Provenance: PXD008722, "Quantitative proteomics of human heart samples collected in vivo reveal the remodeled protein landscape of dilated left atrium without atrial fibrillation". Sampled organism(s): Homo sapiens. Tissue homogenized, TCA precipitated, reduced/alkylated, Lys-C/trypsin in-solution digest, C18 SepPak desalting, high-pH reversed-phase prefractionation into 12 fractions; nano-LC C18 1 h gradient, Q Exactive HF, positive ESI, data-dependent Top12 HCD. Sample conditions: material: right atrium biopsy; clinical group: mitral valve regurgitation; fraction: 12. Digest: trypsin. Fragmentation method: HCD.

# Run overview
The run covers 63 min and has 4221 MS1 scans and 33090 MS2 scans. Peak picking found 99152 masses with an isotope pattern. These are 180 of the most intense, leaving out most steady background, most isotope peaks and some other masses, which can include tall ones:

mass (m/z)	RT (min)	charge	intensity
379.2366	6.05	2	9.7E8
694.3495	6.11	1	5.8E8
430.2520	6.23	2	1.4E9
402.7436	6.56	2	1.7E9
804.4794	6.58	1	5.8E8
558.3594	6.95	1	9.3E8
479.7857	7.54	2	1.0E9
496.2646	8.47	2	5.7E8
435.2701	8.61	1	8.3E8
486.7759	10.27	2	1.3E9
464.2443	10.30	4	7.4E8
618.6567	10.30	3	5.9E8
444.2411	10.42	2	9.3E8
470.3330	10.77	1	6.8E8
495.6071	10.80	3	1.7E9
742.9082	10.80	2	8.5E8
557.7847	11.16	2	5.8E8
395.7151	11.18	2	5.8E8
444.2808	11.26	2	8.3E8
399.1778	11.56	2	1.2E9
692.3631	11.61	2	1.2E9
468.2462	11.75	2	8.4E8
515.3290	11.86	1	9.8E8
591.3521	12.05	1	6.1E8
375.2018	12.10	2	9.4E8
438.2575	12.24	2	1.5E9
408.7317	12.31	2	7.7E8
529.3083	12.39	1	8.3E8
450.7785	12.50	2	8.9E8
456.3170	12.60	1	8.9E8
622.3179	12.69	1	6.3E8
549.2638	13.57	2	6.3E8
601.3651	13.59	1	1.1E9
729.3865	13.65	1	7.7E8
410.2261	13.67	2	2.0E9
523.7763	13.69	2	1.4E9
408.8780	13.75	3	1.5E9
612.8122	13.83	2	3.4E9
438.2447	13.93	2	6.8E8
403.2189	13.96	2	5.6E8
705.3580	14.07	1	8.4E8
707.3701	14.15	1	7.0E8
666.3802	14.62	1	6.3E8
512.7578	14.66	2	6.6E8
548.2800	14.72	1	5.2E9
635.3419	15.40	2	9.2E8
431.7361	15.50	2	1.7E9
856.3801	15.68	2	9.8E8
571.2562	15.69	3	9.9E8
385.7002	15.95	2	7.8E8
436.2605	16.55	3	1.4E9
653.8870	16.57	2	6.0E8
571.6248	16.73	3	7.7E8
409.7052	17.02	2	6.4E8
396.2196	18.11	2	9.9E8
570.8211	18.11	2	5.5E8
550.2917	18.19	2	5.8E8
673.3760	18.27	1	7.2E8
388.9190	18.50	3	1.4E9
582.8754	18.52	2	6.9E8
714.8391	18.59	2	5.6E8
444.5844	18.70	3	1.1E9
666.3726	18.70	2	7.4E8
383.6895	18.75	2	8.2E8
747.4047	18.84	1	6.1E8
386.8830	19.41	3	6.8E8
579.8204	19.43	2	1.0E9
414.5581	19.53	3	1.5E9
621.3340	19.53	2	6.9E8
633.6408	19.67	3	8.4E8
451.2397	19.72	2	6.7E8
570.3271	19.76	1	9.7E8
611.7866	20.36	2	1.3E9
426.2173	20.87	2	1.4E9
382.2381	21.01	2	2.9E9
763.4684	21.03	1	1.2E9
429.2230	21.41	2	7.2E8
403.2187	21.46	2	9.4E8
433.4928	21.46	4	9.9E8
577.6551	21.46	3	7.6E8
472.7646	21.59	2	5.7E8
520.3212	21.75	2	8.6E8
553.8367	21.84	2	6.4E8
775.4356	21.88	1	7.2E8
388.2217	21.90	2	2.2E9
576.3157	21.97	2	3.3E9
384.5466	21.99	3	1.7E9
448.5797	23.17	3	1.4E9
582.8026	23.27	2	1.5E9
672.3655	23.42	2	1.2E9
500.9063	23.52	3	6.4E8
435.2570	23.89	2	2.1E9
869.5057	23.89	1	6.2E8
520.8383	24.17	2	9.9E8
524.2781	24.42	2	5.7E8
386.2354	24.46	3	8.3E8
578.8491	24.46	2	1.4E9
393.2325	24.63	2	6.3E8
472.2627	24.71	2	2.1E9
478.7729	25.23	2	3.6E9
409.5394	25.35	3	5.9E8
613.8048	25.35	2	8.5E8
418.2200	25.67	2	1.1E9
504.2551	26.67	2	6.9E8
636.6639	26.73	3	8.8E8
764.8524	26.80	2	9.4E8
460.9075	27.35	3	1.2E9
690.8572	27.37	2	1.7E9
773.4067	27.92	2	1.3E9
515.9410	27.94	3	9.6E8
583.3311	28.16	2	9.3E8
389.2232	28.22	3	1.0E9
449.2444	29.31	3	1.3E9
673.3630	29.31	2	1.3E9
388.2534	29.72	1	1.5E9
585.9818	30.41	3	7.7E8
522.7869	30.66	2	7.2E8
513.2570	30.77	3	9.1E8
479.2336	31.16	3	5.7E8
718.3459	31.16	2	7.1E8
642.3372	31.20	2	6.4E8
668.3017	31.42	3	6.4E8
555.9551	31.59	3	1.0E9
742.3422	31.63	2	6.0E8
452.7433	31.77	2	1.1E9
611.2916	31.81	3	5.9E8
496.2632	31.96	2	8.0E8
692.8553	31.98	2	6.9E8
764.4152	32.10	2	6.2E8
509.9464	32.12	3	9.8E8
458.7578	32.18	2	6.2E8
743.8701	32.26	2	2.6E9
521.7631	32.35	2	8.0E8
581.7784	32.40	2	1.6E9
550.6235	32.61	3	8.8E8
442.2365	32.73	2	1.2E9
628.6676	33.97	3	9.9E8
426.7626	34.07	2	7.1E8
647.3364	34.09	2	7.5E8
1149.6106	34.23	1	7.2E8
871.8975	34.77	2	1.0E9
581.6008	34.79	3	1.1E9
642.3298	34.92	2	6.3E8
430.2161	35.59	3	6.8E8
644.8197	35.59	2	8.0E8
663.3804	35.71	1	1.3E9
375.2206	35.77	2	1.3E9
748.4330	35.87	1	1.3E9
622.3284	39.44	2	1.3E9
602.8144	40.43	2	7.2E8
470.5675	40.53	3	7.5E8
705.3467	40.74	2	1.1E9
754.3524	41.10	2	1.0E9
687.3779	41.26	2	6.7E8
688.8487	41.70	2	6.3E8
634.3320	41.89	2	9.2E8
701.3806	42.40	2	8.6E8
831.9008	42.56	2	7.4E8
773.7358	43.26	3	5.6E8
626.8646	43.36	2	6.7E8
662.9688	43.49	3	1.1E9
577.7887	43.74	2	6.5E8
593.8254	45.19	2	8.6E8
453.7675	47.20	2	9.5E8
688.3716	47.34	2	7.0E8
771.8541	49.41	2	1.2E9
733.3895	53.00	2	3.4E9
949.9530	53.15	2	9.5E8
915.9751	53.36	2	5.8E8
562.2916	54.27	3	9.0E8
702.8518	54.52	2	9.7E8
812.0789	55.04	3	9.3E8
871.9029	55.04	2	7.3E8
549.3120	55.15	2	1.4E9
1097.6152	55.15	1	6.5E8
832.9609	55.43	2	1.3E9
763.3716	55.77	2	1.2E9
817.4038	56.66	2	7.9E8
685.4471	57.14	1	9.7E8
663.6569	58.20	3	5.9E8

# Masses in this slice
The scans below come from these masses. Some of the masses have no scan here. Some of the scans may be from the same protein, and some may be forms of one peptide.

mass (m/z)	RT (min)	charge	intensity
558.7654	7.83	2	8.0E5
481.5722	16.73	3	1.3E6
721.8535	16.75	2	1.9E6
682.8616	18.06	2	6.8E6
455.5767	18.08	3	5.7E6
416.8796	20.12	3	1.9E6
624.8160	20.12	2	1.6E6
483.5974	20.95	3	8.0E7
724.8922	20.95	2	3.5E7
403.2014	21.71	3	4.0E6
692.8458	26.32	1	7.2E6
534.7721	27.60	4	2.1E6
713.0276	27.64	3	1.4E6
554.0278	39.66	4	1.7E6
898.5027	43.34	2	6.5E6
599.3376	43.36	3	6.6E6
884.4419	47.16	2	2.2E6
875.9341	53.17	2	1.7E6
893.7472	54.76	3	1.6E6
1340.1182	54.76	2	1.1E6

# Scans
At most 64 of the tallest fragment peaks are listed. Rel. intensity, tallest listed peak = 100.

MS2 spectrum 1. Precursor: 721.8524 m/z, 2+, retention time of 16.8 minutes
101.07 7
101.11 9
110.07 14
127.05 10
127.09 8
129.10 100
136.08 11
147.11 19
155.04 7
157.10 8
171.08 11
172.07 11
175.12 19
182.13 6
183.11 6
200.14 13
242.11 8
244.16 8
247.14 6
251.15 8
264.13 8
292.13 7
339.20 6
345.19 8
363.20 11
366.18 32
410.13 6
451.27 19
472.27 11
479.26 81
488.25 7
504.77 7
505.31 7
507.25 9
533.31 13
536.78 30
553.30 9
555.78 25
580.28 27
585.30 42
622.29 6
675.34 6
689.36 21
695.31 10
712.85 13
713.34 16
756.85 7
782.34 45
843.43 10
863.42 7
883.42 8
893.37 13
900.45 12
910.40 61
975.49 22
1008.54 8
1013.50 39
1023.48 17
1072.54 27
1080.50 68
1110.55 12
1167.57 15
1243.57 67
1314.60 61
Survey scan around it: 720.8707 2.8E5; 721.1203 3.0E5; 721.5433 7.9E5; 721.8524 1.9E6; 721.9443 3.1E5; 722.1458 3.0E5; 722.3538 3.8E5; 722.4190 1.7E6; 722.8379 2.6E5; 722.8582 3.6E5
Fragment assignments:
175.12	y(1) +R
580.28	y(4) +NQY
695.31	y(5) +D
782.34	y(6) +S
910.40	y(7) +Q
1023.48	y(8) +L
1080.50	y(9) +G
1243.57	y(10) +Y
622.29	y(10) 2+
1314.60	y(11) +A
200.14	b(2) +KA
363.20	b(3) +Y
533.31	b(5) +GL
863.42	b(8) +QSD
893.37	y(7)-NH3
182.13	b(2)-H2O
183.11	b(2)-NH3
345.19	b(3)-H2O
101.11	a(1)
505.31	a(5)
712.85	precursor-H2O 2+
713.34	precursor-NH3 2+
264.13	int(QY-CO)
292.13	int(QY)
101.07	imm Q
136.08	imm Y
Top hit: KAYGLQSDNQYR
Probability correct: 0.99
Could also be: n/a
Source protein: Nebulin-related-anchoring protein (NRAP, Q86VF7)

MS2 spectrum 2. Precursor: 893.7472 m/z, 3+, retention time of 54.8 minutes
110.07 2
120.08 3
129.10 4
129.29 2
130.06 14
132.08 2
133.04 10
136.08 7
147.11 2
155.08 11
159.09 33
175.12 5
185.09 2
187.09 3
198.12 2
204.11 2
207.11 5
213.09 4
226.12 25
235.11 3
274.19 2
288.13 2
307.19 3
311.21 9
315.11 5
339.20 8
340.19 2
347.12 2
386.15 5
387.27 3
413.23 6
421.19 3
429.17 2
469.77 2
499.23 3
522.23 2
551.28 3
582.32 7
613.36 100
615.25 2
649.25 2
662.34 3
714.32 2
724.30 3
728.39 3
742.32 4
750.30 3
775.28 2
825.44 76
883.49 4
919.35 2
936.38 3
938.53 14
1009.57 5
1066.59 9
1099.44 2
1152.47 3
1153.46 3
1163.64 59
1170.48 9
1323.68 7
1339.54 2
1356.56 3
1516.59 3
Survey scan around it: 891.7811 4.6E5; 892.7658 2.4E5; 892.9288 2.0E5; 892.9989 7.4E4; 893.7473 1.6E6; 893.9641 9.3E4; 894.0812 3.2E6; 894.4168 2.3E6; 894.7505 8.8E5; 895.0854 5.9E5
Fragment assignments:
175.12	y(1) +R
274.19	y(2) +V
387.27	y(3) +I
613.36	y(5) +PE
307.19	y(5) 2+
728.39	y(6) +D
825.44	y(7) +P
413.23	y(7) 2+
938.53	y(8) +L
469.77	y(8) 2+
1009.57	y(9) +A
1066.59	y(10) +G
1163.64	y(11) +P
582.32	y(11) 2+
1323.68	y(12) +C[+57.0215]
662.34	y(12) 2+
235.11	b(2) +AY
421.19	b(3) +W
522.23	b(4) +T
742.32	b(6) +GY
1099.44	b(10)
1170.48	b(11) +A
1356.56	b(12) +W
1516.59	b(13) +C[+57.0215]
724.30	b(6)-H2O
1152.47	b(11)-H2O
1153.46	b(11)-NH3
1339.54	b(12)-NH3
207.11	a(2)
714.32	a(6)
155.08	int(PG)
185.09	int(PD-CO)
213.09	int(PD)
226.12	int(PGA)
288.13	int(WT)
315.11	int(C[+57.0215]PG)
339.20	int(PGAL)
340.19	int(PEI)
347.12	int(WC[+57.0215])
386.15	int(C[+57.0215]PGA)
551.28	int(PGALPD)
133.04	imm C(cam)
136.08	imm Y
159.09	imm W
Top hit: AYWTGYGEGNAWC[+57.0215]PGALPDPEIVR
Probability correct: 0.99
Could also be: n/a
Source protein: Nebulin-related-anchoring protein (NRAP, Q86VF7)

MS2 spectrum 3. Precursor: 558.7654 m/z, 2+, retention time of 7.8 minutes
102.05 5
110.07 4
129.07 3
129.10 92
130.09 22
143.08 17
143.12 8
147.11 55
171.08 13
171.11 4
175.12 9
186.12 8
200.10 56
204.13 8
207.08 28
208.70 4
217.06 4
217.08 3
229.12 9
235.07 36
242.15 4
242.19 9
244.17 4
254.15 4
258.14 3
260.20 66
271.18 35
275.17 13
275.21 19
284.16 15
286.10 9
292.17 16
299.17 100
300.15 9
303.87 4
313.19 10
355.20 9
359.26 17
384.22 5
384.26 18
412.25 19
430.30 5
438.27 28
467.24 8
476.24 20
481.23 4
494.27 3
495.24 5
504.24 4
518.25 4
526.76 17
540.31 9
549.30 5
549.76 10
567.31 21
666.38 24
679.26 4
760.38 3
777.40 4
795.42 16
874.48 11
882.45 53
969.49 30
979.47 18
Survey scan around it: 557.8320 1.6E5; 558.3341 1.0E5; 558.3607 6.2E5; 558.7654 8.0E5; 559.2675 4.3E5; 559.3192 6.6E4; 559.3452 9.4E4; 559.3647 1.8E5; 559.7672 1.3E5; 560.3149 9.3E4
Fragment assignments:
147.11	y(1) +K
275.21	y(2) +K
438.27	y(3) +Y
567.31	y(4) +E
284.16	y(4) 2+
666.38	y(5) +V
795.42	y(6) +E
882.45	y(7) +S
969.49	y(8) +S
235.07	b(2) +M[+15.9949]S
679.26	b(6)
129.10	y(1)-H2O
130.09	y(1)-NH3
549.30	y(4)-H2O
777.40	y(6)-H2O
476.24	y(8)-H2O 2+
171.08	b(2)-CH4SO
217.06	b(2)-H2O
207.08	a(2)
526.76	precursor-CH4SO 2+
549.76	precursor-H2O 2+
102.05	imm E
Top hit: M[+15.9949]SSEVEYKK
Probability correct: 0.99
Could also be: n/a
Source protein: Nebulin-related-anchoring protein (NRAP, Q86VF7)

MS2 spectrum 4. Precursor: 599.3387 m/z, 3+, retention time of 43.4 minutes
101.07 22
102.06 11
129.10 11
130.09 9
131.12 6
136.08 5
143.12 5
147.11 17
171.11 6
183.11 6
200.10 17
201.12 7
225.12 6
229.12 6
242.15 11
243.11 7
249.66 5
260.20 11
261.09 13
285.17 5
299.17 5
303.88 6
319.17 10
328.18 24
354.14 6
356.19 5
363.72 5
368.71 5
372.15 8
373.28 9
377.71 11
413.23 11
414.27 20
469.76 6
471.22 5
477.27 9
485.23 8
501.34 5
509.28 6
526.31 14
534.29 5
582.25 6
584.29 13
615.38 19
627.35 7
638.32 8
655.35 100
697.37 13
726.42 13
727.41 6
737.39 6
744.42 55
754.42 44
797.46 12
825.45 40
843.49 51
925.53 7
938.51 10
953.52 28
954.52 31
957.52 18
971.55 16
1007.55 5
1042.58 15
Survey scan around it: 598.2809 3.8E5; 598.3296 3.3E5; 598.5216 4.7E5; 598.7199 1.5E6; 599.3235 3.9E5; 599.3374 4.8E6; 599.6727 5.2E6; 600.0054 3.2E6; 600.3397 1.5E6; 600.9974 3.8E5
Fragment assignments:
147.11	y(1) +K
260.20	y(2) +L
373.28	y(3) +L
501.34	y(4) +Q
615.38	y(5) +N
744.42	y(6) +E
843.49	y(7) +V
971.55	y(8) +Q
1042.58	y(9) +A
285.17	b(2) +QR
413.23	b(3) +Q
526.31	b(4) +L
655.35	b(5) +E
328.18	b(5) 2+
754.42	b(6) +V
377.71	b(6) 2+
825.45	b(7) +A
953.52	b(8) +Q
129.10	y(1)-H2O
130.09	y(1)-NH3
954.52	y(8)-NH3
509.28	b(4)-NH3
638.32	b(5)-NH3
319.17	b(5)-H2O 2+
737.39	b(6)-NH3
368.71	b(6)-H2O 2+
101.07	a(1)
627.35	a(5)
726.42	a(6)
797.46	a(7)
143.12	int(VA-CO)
171.11	int(VA)
200.10	int(AQ)
201.12	int(EV-CO)
229.12	int(EV)
242.15	int(QL)
243.11	int(NQ)
299.17	int(VAQ)
354.14	int(ENQ-H2O)
356.19	int(NQL)
372.15	int(ENQ)
471.22	int(QVEN)
485.23	int(ENQL)
102.06	imm E
Top hit: QRQLEVAQVENQLLK
Probability correct: 0.99
Could also be: n/a
Source protein: Myocardial zonula adherens protein (MYZAP, P0CAP1)

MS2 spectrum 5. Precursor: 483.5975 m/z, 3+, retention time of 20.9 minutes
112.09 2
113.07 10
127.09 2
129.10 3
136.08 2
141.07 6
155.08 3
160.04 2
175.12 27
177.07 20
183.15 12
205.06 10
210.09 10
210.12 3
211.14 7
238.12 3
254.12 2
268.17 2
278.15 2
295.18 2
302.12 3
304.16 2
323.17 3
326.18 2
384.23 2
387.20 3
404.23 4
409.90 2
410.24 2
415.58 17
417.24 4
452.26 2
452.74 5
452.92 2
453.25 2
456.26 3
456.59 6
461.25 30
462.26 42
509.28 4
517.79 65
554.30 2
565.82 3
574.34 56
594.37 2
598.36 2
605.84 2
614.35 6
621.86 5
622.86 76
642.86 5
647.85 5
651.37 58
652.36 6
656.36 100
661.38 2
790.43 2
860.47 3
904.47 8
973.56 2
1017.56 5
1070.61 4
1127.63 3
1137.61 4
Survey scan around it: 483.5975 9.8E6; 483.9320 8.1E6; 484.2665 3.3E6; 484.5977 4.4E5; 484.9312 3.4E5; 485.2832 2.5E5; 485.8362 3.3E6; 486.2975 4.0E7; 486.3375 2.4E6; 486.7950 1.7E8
Fragment assignments:
175.12	y(1) +R
304.16	y(2) +E
417.24	y(3) +L
554.30	y(4) +H
326.18	y(5) 2+ +P
404.23	y(6) 2+ +R
461.25	y(7) 2+ +N
517.79	y(8) 2+ +I
574.34	y(9) 2+ +L
622.86	y(10) 2+ +P
415.58	y(10) 3+
651.37	y(11) 2+ +G
205.06	b(2) +M[+15.9949]G
302.12	b(3) +P
790.43	y(6)-NH3
904.47	y(7)-NH3
452.74	y(7)-NH3 2+
1017.56	y(8)-NH3
509.28	y(8)-NH3 2+
565.82	y(9)-NH3 2+
614.35	y(10)-NH3 2+
642.86	y(11)-NH3 2+
141.07	b(2)-CH4SO
238.12	b(3)-CH4SO
177.07	a(2)
462.26	precursor-CH4SO 3+
127.09	int(GP-CO)
155.08	int(GP)
183.15	int(PL-CO)
211.14	int(PL)
268.17	int(GPL)
384.23	int(INR)
594.37	int(PLINR)
112.09	imm R-NH3
Top hit: M[+15.9949]GPLINRPHLER
Probability correct: 0.99
Could also be: n/a
Source protein: 4-trimethylaminobutyraldehyde dehydrogenase (ALDH9A1, P49189)

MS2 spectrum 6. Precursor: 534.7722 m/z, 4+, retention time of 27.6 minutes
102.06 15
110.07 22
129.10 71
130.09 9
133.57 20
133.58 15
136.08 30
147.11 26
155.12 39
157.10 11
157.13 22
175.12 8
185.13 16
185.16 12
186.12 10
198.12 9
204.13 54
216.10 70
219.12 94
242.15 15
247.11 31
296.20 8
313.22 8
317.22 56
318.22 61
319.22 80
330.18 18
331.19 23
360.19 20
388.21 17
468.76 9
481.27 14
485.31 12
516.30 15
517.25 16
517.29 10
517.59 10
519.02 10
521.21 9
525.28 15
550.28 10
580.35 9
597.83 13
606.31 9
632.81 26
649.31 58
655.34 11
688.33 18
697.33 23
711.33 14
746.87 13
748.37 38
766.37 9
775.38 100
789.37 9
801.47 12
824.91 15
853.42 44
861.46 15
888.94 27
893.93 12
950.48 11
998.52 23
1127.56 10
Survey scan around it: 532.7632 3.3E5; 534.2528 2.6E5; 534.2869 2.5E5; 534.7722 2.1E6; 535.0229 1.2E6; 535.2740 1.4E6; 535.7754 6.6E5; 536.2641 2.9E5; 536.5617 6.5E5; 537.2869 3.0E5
Fragment assignments:
147.11	y(1) +K
649.31	y(5)
748.37	y(6) +V
861.46	y(7) +L
998.52	y(8) +H
1127.56	y(9) +E
632.81	y(10) 2+ +H
697.33	y(11) 2+ +E
746.87	y(12) 2+ +V
775.38	y(13) 2+ +G
517.25	y(13) 3+
824.91	y(14) 2+ +V
550.28	y(14) 3+
853.42	y(15) 2+ +G
888.94	y(16) 2+ +A
247.11	b(2) +M[+15.9949]V
360.19	b(3) +L
129.10	y(1)-H2O
130.09	y(1)-NH3
688.33	y(11)-H2O 2+
766.37	y(13)-H2O 2+
296.20	b(3)-CH4SO
580.35	b(7)-CH4SO
219.12	a(2)
157.10	int(GV)
157.13	int(LA-CO)
185.13	int(LA)
242.15	int(LAG)
102.06	imm E
110.07	imm H
Top hit: M[+15.9949]VLAGVGVEHEHLVDC[+57.0215]ARK
Probability correct: 0.99
Could also be: n/a
Source protein: Mitochondrial-processing peptidase subunit alpha (PMPCA, Q10713)

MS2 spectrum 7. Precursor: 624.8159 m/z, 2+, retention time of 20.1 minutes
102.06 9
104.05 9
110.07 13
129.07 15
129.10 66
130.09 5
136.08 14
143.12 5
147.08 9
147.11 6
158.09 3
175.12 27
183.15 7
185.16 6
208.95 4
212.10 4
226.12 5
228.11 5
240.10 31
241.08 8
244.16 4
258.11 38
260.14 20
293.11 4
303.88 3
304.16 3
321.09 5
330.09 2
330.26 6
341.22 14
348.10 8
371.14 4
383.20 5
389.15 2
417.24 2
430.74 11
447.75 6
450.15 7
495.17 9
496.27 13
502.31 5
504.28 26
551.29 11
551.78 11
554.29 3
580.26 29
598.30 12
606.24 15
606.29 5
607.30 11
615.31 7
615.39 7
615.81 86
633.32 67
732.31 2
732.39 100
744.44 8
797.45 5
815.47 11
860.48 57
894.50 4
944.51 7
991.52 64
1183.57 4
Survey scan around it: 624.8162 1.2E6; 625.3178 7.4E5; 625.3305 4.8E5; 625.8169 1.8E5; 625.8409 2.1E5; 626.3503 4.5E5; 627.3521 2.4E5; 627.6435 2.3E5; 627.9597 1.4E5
Fragment assignments:
175.12	y(1) +R
304.16	y(2) +E
417.24	y(3) +L
504.28	y(4) +S
633.32	y(5) +E
732.39	y(6) +V
860.48	y(7) +K
430.74	y(7) 2+
991.52	y(8) +M
496.27	y(8) 2+
258.11	b(2) +EQ
389.15	b(3) +M
158.09	y(1)-NH3
615.31	y(5)-H2O
551.29	y(9)-H2O 2+
551.78	y(9)-NH3 2+
240.10	b(2)-H2O
241.08	b(2)-NH3
371.14	b(3)-H2O
598.30	b(5)-H2O
102.06	a(1)
615.81	precursor-H2O 2+
260.14	int(MK)
104.05	imm M
Top hit: EQMKVESLER
Probability correct: 0.99
Could also be: n/a
Source protein: Transforming acidic coiled-coil-containing protein 1 (TACC1, O75410)

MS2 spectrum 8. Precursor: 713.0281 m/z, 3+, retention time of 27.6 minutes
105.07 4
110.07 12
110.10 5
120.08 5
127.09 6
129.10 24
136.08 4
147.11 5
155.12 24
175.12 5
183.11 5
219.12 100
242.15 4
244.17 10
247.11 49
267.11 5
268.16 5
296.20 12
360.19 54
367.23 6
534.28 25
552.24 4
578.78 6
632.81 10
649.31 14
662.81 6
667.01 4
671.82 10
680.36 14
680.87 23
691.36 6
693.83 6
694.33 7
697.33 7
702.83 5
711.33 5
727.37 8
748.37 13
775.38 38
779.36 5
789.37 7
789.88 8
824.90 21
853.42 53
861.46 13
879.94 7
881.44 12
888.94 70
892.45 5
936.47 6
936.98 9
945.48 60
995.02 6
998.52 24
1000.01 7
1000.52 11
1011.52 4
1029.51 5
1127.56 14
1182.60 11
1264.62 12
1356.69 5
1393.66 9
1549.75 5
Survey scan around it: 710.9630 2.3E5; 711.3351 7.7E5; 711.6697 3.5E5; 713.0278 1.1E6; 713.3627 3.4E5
Fragment assignments:
147.11	y(1) +K
534.28	y(4) +C[+57.0215]AR
649.31	y(5) +D
748.37	y(6) +V
861.46	y(7) +L
998.52	y(8) +H
1127.56	y(9) +E
1264.62	y(10) +H
632.81	y(10) 2+
1393.66	y(11) +E
697.33	y(11) 2+
1549.75	y(13) +GV
775.38	y(13) 2+
853.42	y(15) 2+ +GV
888.94	y(16) 2+ +A
945.48	y(17) 2+ +L
995.02	y(18) 2+ +V
247.11	b(2) +M[+15.9949]V
360.19	b(3) +L
129.10	y(1)-H2O
879.94	y(16)-H2O 2+
936.47	y(17)-H2O 2+
936.98	y(17)-NH3 2+
183.11	b(2)-CH4SO
296.20	b(3)-CH4SO
367.23	b(4)-CH4SO
219.12	a(2)
691.36	precursor-CH4SO 3+
242.15	int(LAG)
267.11	int(EH)
110.07	imm H
Top hit: M[+15.9949]VLAGVGVEHEHLVDC[+57.0215]ARK isolated at M+1
Probability correct: 0.99
Could also be: n/a
Source protein: Mitochondrial-processing peptidase subunit alpha (PMPCA, Q10713)

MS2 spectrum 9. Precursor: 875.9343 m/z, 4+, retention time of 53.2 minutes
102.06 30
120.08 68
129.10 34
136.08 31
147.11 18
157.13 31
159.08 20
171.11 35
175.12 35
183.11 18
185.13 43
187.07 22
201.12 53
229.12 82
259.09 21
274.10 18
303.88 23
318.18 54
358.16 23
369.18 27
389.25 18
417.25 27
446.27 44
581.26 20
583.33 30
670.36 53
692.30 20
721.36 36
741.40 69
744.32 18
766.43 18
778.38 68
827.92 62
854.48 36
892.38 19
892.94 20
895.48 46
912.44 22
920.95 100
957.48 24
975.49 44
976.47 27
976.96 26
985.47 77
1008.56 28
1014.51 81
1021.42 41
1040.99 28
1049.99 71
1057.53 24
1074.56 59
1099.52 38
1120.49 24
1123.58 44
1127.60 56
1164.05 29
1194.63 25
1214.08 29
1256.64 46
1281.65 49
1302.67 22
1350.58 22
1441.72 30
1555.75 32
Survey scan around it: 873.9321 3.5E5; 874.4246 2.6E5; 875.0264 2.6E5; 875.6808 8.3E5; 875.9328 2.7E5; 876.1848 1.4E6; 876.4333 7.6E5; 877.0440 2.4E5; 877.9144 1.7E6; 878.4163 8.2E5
Fragment assignments:
175.12	y(1) +R
446.27	y(4) +SIA
583.33	y(5) +H
670.36	y(6) +S
741.40	y(7) +A
854.48	y(8) +I
1014.51	y(9) +C[+57.0215]
1127.60	y(10) +L
1256.64	y(11) +E
1441.72	y(13) +GQ
721.36	y(13) 2+
1555.75	y(14) +N
778.38	y(14) 2+
827.92	y(15) 2+ +V
920.95	y(17) 2+ +GE
985.47	y(18) 2+ +E
1049.99	y(19) 2+ +E
1099.52	y(20) 2+ +V
1164.05	y(21) 2+ +E
171.11	b(2) +VA
318.18	b(3) +F
417.25	b(4) +V
975.49	b(10)
1074.56	b(11) +V
1302.67	b(13) +VE
912.44	y(17)-NH3 2+
976.47	y(18)-H2O 2+
976.96	y(18)-NH3 2+
1040.99	y(19)-H2O 2+
957.48	b(10)-H2O
1057.53	b(11)-NH3
389.25	a(4)
157.13	int(IA-CO)
159.08	int(SA)
183.11	int(SI-H2O)
185.13	int(IA)
187.07	int(EG)
201.12	int(SI)
229.12	int(VE)
259.09	int(EE)
358.16	int(EVE)
102.06	imm E
120.08	imm F
Top hit: VAFVSAQNTGVVEVEEGEVNGQELC[+57.0215]IASHSIAR isolated at M+1
Probability correct: 0.99
Could also be: n/a
Source protein: Peroxynitrite isomerase THAP4 (THAP4, Q8WY91)

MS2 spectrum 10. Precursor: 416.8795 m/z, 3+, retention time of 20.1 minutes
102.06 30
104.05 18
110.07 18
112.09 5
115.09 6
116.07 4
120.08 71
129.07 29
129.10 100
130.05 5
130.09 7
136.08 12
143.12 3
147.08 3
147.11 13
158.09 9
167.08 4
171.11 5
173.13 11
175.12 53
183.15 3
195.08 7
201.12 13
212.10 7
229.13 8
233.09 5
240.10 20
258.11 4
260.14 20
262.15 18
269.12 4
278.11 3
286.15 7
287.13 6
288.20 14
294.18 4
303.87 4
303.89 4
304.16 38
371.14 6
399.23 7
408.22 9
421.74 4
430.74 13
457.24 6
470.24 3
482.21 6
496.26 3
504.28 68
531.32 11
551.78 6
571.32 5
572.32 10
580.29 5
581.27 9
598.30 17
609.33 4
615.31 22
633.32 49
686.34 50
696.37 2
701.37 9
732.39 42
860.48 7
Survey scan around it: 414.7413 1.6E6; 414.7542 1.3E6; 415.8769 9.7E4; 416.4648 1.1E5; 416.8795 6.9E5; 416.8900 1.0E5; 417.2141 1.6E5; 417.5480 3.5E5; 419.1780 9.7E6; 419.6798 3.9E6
The same neutral mass as scan 7, in a different charge state and at about the same time. Shared peaks include that scan's y(1), y(2), y(4), y(5), y(6), y(7), y(7) 2+ and y(8) 2+.
Fragment assignments:
175.12	y(1) +R
304.16	y(2) +E
504.28	y(4) +SL
633.32	y(5) +E
732.39	y(6) +V
860.48	y(7) +K
430.74	y(7) 2+
496.26	y(8) 2+ +M
258.11	b(2) +EQ
158.09	y(1)-NH3
286.15	y(2)-H2O
287.13	y(2)-NH3
399.23	y(3)-H2O
615.31	y(5)-H2O
421.74	y(7)-H2O 2+
551.78	y(9)-NH3 2+
240.10	b(2)-H2O
371.14	b(3)-H2O
598.30	b(5)-H2O
102.06	a(1)
173.13	int(SL-CO)
201.12	int(SL)
260.14	int(MK)
104.05	imm M
112.09	imm R-NH3
Top hit: EQMKVESLER
Probability correct: 0.99
Could also be: n/a
Source protein: Transforming acidic coiled-coil-containing protein 1 (TACC1, O75410)

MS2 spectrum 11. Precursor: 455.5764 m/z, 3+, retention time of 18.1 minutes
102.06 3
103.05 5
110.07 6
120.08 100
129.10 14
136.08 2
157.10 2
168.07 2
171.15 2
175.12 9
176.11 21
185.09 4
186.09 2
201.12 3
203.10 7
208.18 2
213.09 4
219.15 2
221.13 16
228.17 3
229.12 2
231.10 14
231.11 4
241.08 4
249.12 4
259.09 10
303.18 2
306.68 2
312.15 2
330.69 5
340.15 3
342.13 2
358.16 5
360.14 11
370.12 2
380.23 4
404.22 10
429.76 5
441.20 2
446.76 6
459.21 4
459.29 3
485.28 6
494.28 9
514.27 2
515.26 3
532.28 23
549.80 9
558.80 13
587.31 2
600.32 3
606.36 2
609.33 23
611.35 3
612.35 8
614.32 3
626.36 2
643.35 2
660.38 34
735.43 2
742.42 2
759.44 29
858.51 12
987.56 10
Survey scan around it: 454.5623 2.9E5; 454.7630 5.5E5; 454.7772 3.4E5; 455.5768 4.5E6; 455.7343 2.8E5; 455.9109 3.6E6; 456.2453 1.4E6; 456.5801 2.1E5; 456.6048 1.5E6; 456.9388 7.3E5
Fragment assignments:
175.12	y(1) +R
303.18	y(2) +Q
404.22	y(3) +T
532.28	y(4) +Q
660.38	y(5) +K
330.69	y(5) 2+
759.44	y(6) +V
380.23	y(6) 2+
858.51	y(7) +V
429.76	y(7) 2+
987.56	y(8) +E
494.28	y(8) 2+
558.80	y(9) 2+ +E
609.33	y(10) 2+ +T
249.12	b(2) +FT
514.27	y(4)-H2O
515.26	y(4)-NH3
643.35	y(5)-NH3
742.42	y(6)-NH3
485.28	y(8)-H2O 2+
549.80	y(9)-H2O 2+
600.32	y(10)-H2O 2+
231.11	b(2)-H2O
221.13	a(2)
201.12	int(EV-CO)
203.10	int(TE-CO)
213.09	int(TE-H2O)
228.17	int(VK)
229.12	int(EV)
231.10	int(TE)
241.08	int(EE-H2O)
259.09	int(EE)
340.15	int(EEV-H2O)
342.13	int(TEE-H2O)
358.16	int(EEV)
360.14	int(TEE)
459.21	int(TEEV)
102.06	imm E
120.08	imm F
Top hit: FTEEVVKQTQR
Probability correct: 0.99
Could also be: n/a
Source protein: 4-trimethylaminobutyraldehyde dehydrogenase (ALDH9A1, P49189)

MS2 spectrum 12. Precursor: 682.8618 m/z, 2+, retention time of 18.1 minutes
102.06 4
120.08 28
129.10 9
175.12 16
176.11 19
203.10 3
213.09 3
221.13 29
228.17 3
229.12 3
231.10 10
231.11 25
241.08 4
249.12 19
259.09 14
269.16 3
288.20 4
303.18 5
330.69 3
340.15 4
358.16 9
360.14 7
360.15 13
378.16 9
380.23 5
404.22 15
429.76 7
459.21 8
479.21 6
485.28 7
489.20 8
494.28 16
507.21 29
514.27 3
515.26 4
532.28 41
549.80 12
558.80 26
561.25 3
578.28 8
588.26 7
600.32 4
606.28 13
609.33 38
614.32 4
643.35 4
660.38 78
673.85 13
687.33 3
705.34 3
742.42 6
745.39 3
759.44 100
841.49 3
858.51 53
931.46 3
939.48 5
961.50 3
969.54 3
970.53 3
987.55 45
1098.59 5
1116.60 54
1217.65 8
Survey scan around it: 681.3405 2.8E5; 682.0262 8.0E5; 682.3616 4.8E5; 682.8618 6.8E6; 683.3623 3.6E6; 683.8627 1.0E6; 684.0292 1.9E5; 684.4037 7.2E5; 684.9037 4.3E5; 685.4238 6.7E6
The same neutral mass as scan 11, in a different charge state and at about the same time. Shared peaks include scan 11's y(6), y(6) 2+, y(7), y(7) 2+, y(8), y(8) 2+, y(9) 2+ and y(10) 2+.
Fragment assignments:
175.12	y(1) +R
303.18	y(2) +Q
404.22	y(3) +T
532.28	y(4) +Q
660.38	y(5) +K
330.69	y(5) 2+
759.44	y(6) +V
380.23	y(6) 2+
858.51	y(7) +V
429.76	y(7) 2+
987.55	y(8) +E
494.28	y(8) 2+
1116.60	y(9) +E
558.80	y(9) 2+
1217.65	y(10) +T
609.33	y(10) 2+
249.12	b(2) +FT
378.16	b(3) +E
507.21	b(4) +E
606.28	b(5) +V
705.34	b(6) +V
961.50	b(8) +KQ
514.27	y(4)-H2O
515.26	y(4)-NH3
643.35	y(5)-NH3
742.42	y(6)-NH3
841.49	y(7)-NH3
969.54	y(8)-H2O
970.53	y(8)-NH3
485.28	y(8)-H2O 2+
1098.59	y(9)-H2O
549.80	y(9)-H2O 2+
600.32	y(10)-H2O 2+
231.11	b(2)-H2O
360.15	b(3)-H2O
489.20	b(4)-H2O
588.26	b(5)-H2O
687.33	b(6)-H2O
221.13	a(2)
479.21	a(4)
578.28	a(5)
673.85	precursor-H2O 2+
203.10	int(TE-CO)
213.09	int(TE-H2O)
228.17	int(VK)
229.12	int(EV)
231.10	int(TE)
241.08	int(EE-H2O)
259.09	int(EE)
340.15	int(EEV-H2O)
358.16	int(EEV)
360.14	int(TEE)
459.21	int(TEEV)
102.06	imm E
120.08	imm F
Top hit: FTEEVVKQTQR
Probability correct: 0.99
Could also be: n/a
Source protein: 4-trimethylaminobutyraldehyde dehydrogenase (ALDH9A1, P49189)

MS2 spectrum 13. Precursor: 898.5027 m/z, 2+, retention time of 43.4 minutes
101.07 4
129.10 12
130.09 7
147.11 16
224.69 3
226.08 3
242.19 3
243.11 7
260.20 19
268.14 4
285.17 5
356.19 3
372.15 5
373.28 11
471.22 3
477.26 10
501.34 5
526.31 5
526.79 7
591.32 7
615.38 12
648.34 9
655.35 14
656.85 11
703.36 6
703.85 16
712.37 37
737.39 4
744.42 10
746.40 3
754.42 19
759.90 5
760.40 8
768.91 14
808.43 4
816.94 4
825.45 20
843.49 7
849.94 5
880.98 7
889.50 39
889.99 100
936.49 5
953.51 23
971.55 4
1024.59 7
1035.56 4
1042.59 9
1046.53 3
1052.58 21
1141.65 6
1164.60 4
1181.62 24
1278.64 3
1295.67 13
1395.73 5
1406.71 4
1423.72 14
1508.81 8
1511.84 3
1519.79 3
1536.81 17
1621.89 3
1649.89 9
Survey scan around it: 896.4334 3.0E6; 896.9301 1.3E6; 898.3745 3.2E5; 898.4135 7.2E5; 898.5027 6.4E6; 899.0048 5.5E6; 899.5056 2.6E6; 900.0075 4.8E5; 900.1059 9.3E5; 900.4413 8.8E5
The same neutral mass as scan 4, at another charge and at about the same time. Recurring here: that scan's y(2), y(3), y(4), y(5), y(6), y(7), y(8) and y(9).
Fragment assignments:
147.11	y(1) +K
260.20	y(2) +L
373.28	y(3) +L
501.34	y(4) +Q
615.38	y(5) +N
744.42	y(6) +E
843.49	y(7) +V
971.55	y(8) +Q
1042.59	y(9) +A
1141.65	y(10) +V
1511.84	y(13) +QLE
285.17	b(2) +QR
526.31	b(4) +QL
655.35	b(5) +E
754.42	b(6) +V
825.45	b(7) +A
953.51	b(8) +Q
477.26	b(8) 2+
1052.58	b(9) +V
526.79	b(9) 2+
1181.62	b(10) +E
591.32	b(10) 2+
1295.67	b(11) +N
648.34	b(11) 2+
1423.72	b(12) +Q
712.37	b(12) 2+
1536.81	b(13) +L
768.91	b(13) 2+
1649.89	b(14) +L
129.10	y(1)-H2O
130.09	y(1)-NH3
242.19	y(2)-H2O
268.14	b(2)-NH3
737.39	b(6)-NH3
808.43	b(7)-NH3
936.49	b(8)-NH3
1035.56	b(9)-NH3
1164.60	b(10)-NH3
1278.64	b(11)-NH3
1406.71	b(12)-NH3
703.36	b(12)-H2O 2+
703.85	b(12)-NH3 2+
1519.79	b(13)-NH3
759.90	b(13)-H2O 2+
760.40	b(13)-NH3 2+
816.94	b(14)-NH3 2+
101.07	a(1)
1024.59	a(9)
1395.73	a(12)
1508.81	a(13)
1621.89	a(14)
889.50	precursor-H2O 2+
889.99	precursor-NH3 2+
243.11	int(NQ)
356.19	int(NQL)
372.15	int(ENQ)
471.22	int(QVEN)
Top hit: QRQLEVAQVENQLLK
Probability correct: 0.99
Could also be: n/a
Source protein: Myocardial zonula adherens protein (MYZAP, P0CAP1)

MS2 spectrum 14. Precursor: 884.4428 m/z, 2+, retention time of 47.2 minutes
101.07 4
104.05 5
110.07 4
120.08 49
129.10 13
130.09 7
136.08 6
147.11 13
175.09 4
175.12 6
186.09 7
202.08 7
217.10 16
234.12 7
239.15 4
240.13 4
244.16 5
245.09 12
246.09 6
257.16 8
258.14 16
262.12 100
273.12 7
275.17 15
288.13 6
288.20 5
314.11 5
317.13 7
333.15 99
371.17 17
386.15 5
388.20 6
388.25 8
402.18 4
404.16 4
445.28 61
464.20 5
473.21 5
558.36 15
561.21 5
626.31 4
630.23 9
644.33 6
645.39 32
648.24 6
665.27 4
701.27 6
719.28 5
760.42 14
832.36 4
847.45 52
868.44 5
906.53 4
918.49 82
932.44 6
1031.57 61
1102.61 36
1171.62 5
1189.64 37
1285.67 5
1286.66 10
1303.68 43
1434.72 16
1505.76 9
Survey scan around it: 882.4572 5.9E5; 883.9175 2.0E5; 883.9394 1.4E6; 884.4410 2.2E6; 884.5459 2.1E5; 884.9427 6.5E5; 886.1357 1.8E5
Fragment assignments:
147.11	y(1) +K
275.17	y(2) +Q
388.25	y(3) +L
445.28	y(4) +G
558.36	y(5) +I
645.39	y(6) +S
760.42	y(7) +D
847.45	y(8) +S
918.49	y(9) +A
1031.57	y(10) +L
1102.61	y(11) +A
1189.64	y(12) +S
1303.68	y(13) +N
1434.72	y(14) +M
1505.76	y(15) +A
262.12	b(2) +FN
333.15	b(3) +A
464.20	b(4) +M
665.27	b(6) +NS
129.10	y(1)-H2O
130.09	y(1)-NH3
257.16	y(2)-H2O
258.14	y(2)-NH3
1171.62	y(12)-H2O
1285.67	y(13)-H2O
1286.66	y(13)-NH3
245.09	b(2)-NH3
561.21	b(5)-NH3
648.24	b(6)-NH3
719.28	b(7)-NH3
832.36	b(8)-NH3
234.12	a(2)
186.09	int(NA)
202.08	int(NS)
246.09	int(MN)
273.12	int(NSA)
317.13	int(NAM)
404.16	int(AMNS)
101.07	imm Q
104.05	imm M
120.08	imm F
Top hit: FNAMNSALASDSIGLQK isolated at M+1
Probability correct: 0.99
Could also be: n/a
Source protein: Myocardial zonula adherens protein (MYZAP, P0CAP1)

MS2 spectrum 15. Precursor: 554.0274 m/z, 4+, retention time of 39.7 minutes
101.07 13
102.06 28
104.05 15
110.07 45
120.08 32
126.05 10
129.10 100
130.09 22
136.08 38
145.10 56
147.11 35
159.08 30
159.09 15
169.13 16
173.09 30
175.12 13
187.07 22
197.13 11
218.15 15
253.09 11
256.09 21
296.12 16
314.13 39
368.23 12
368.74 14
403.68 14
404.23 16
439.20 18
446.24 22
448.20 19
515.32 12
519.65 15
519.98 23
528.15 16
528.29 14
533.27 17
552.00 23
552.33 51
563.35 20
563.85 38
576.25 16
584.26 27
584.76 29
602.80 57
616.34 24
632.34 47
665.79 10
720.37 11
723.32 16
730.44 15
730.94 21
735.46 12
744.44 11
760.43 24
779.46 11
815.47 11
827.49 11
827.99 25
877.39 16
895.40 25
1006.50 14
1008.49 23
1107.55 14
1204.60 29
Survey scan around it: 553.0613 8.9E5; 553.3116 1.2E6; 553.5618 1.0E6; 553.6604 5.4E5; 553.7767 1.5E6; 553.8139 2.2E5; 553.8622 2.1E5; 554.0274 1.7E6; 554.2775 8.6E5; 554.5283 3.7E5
Fragment assignments:
147.11	y(1) +K
218.15	y(2) +A
404.23	y(3) +W
533.27	y(4) +E
632.34	y(5) +V
760.43	y(6) +K
446.24	y(7) 2+ +M
1006.50	y(8) +D
1107.55	y(9) +T
1204.60	y(10) +P
602.80	y(10) 2+
173.09	b(2) +TA
576.25	b(5) +EHH
723.32	b(6) +F
895.40	b(8) +TA
448.20	b(8) 2+
1008.49	b(9) +L
129.10	y(1)-H2O
130.09	y(1)-NH3
403.68	b(7)-H2O 2+
877.39	b(8)-H2O
145.10	a(2)
296.12	int(PTD-H2O)
314.13	int(PTD)
102.06	imm E
104.05	imm M
110.07	imm H
120.08	imm F
159.09	imm W
Top hit: TAEHHFTALPTDMKVEWAK isolated at M+1
Probability correct: 0.99
Could also be: n/a
Source protein: Nebulin-related-anchoring protein (NRAP, Q86VF7)

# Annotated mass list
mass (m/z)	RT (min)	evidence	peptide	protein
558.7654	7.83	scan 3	M[+15.9949]SSEVEYKK	NRAP
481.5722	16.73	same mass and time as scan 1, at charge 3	KAYGLQSDNQYR	NRAP
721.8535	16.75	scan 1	KAYGLQSDNQYR	NRAP
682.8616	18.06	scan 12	FTEEVVKQTQR	ALDH9A1
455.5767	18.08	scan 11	FTEEVVKQTQR	ALDH9A1
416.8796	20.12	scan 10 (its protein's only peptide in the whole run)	EQMKVESLER	TACC1 (rests on one peptide)
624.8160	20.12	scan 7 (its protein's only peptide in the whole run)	EQMKVESLER	TACC1 (rests on one peptide)
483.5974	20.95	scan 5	M[+15.9949]GPLINRPHLER	ALDH9A1
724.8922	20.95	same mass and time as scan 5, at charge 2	M[+15.9949]GPLINRPHLER	ALDH9A1
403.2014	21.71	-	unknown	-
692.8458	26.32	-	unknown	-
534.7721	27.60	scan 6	M[+15.9949]VLAGVGVEHEHLVDC[+57.0215]ARK	PMPCA
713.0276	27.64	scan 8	M[+15.9949]VLAGVGVEHEHLVDC[+57.0215]ARK isolated at M+1	PMPCA
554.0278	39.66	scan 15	TAEHHFTALPTDMKVEWAK isolated at M+1	NRAP
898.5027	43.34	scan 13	QRQLEVAQVENQLLK	MYZAP
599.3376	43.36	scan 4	QRQLEVAQVENQLLK	MYZAP
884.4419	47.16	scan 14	FNAMNSALASDSIGLQK isolated at M+1	MYZAP
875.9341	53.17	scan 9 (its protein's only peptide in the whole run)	VAFVSAQNTGVVEVEEGEVNGQELC[+57.0215]IASHSIAR isolated at M+1	THAP4 (rests on one peptide)
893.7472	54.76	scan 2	AYWTGYGEGNAWC[+57.0215]PGALPDPEIVR	NRAP
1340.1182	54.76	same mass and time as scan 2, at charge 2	AYWTGYGEGNAWC[+57.0215]PGALPDPEIVR	NRAP

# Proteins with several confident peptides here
- Scans 1, 2, 3 and 15: 4 peptides of Nebulin-related-anchoring protein (NRAP, Q86VF7). These scans cover residues 122-145, 611-619 and 897-927 of its 1730 residues.
- Scans 4, 13 and 14: 2 peptides of Myocardial zonula adherens protein (MYZAP, P0CAP1). These scans cover residues 160-176 and 210-224 of its 466 residues.
- Scans 5, 11 and 12: 2 peptides of 4-trimethylaminobutyraldehyde dehydrogenase (ALDH9A1, P49189). These scans cover residues 304-314 and 327-338 of its 494 residues.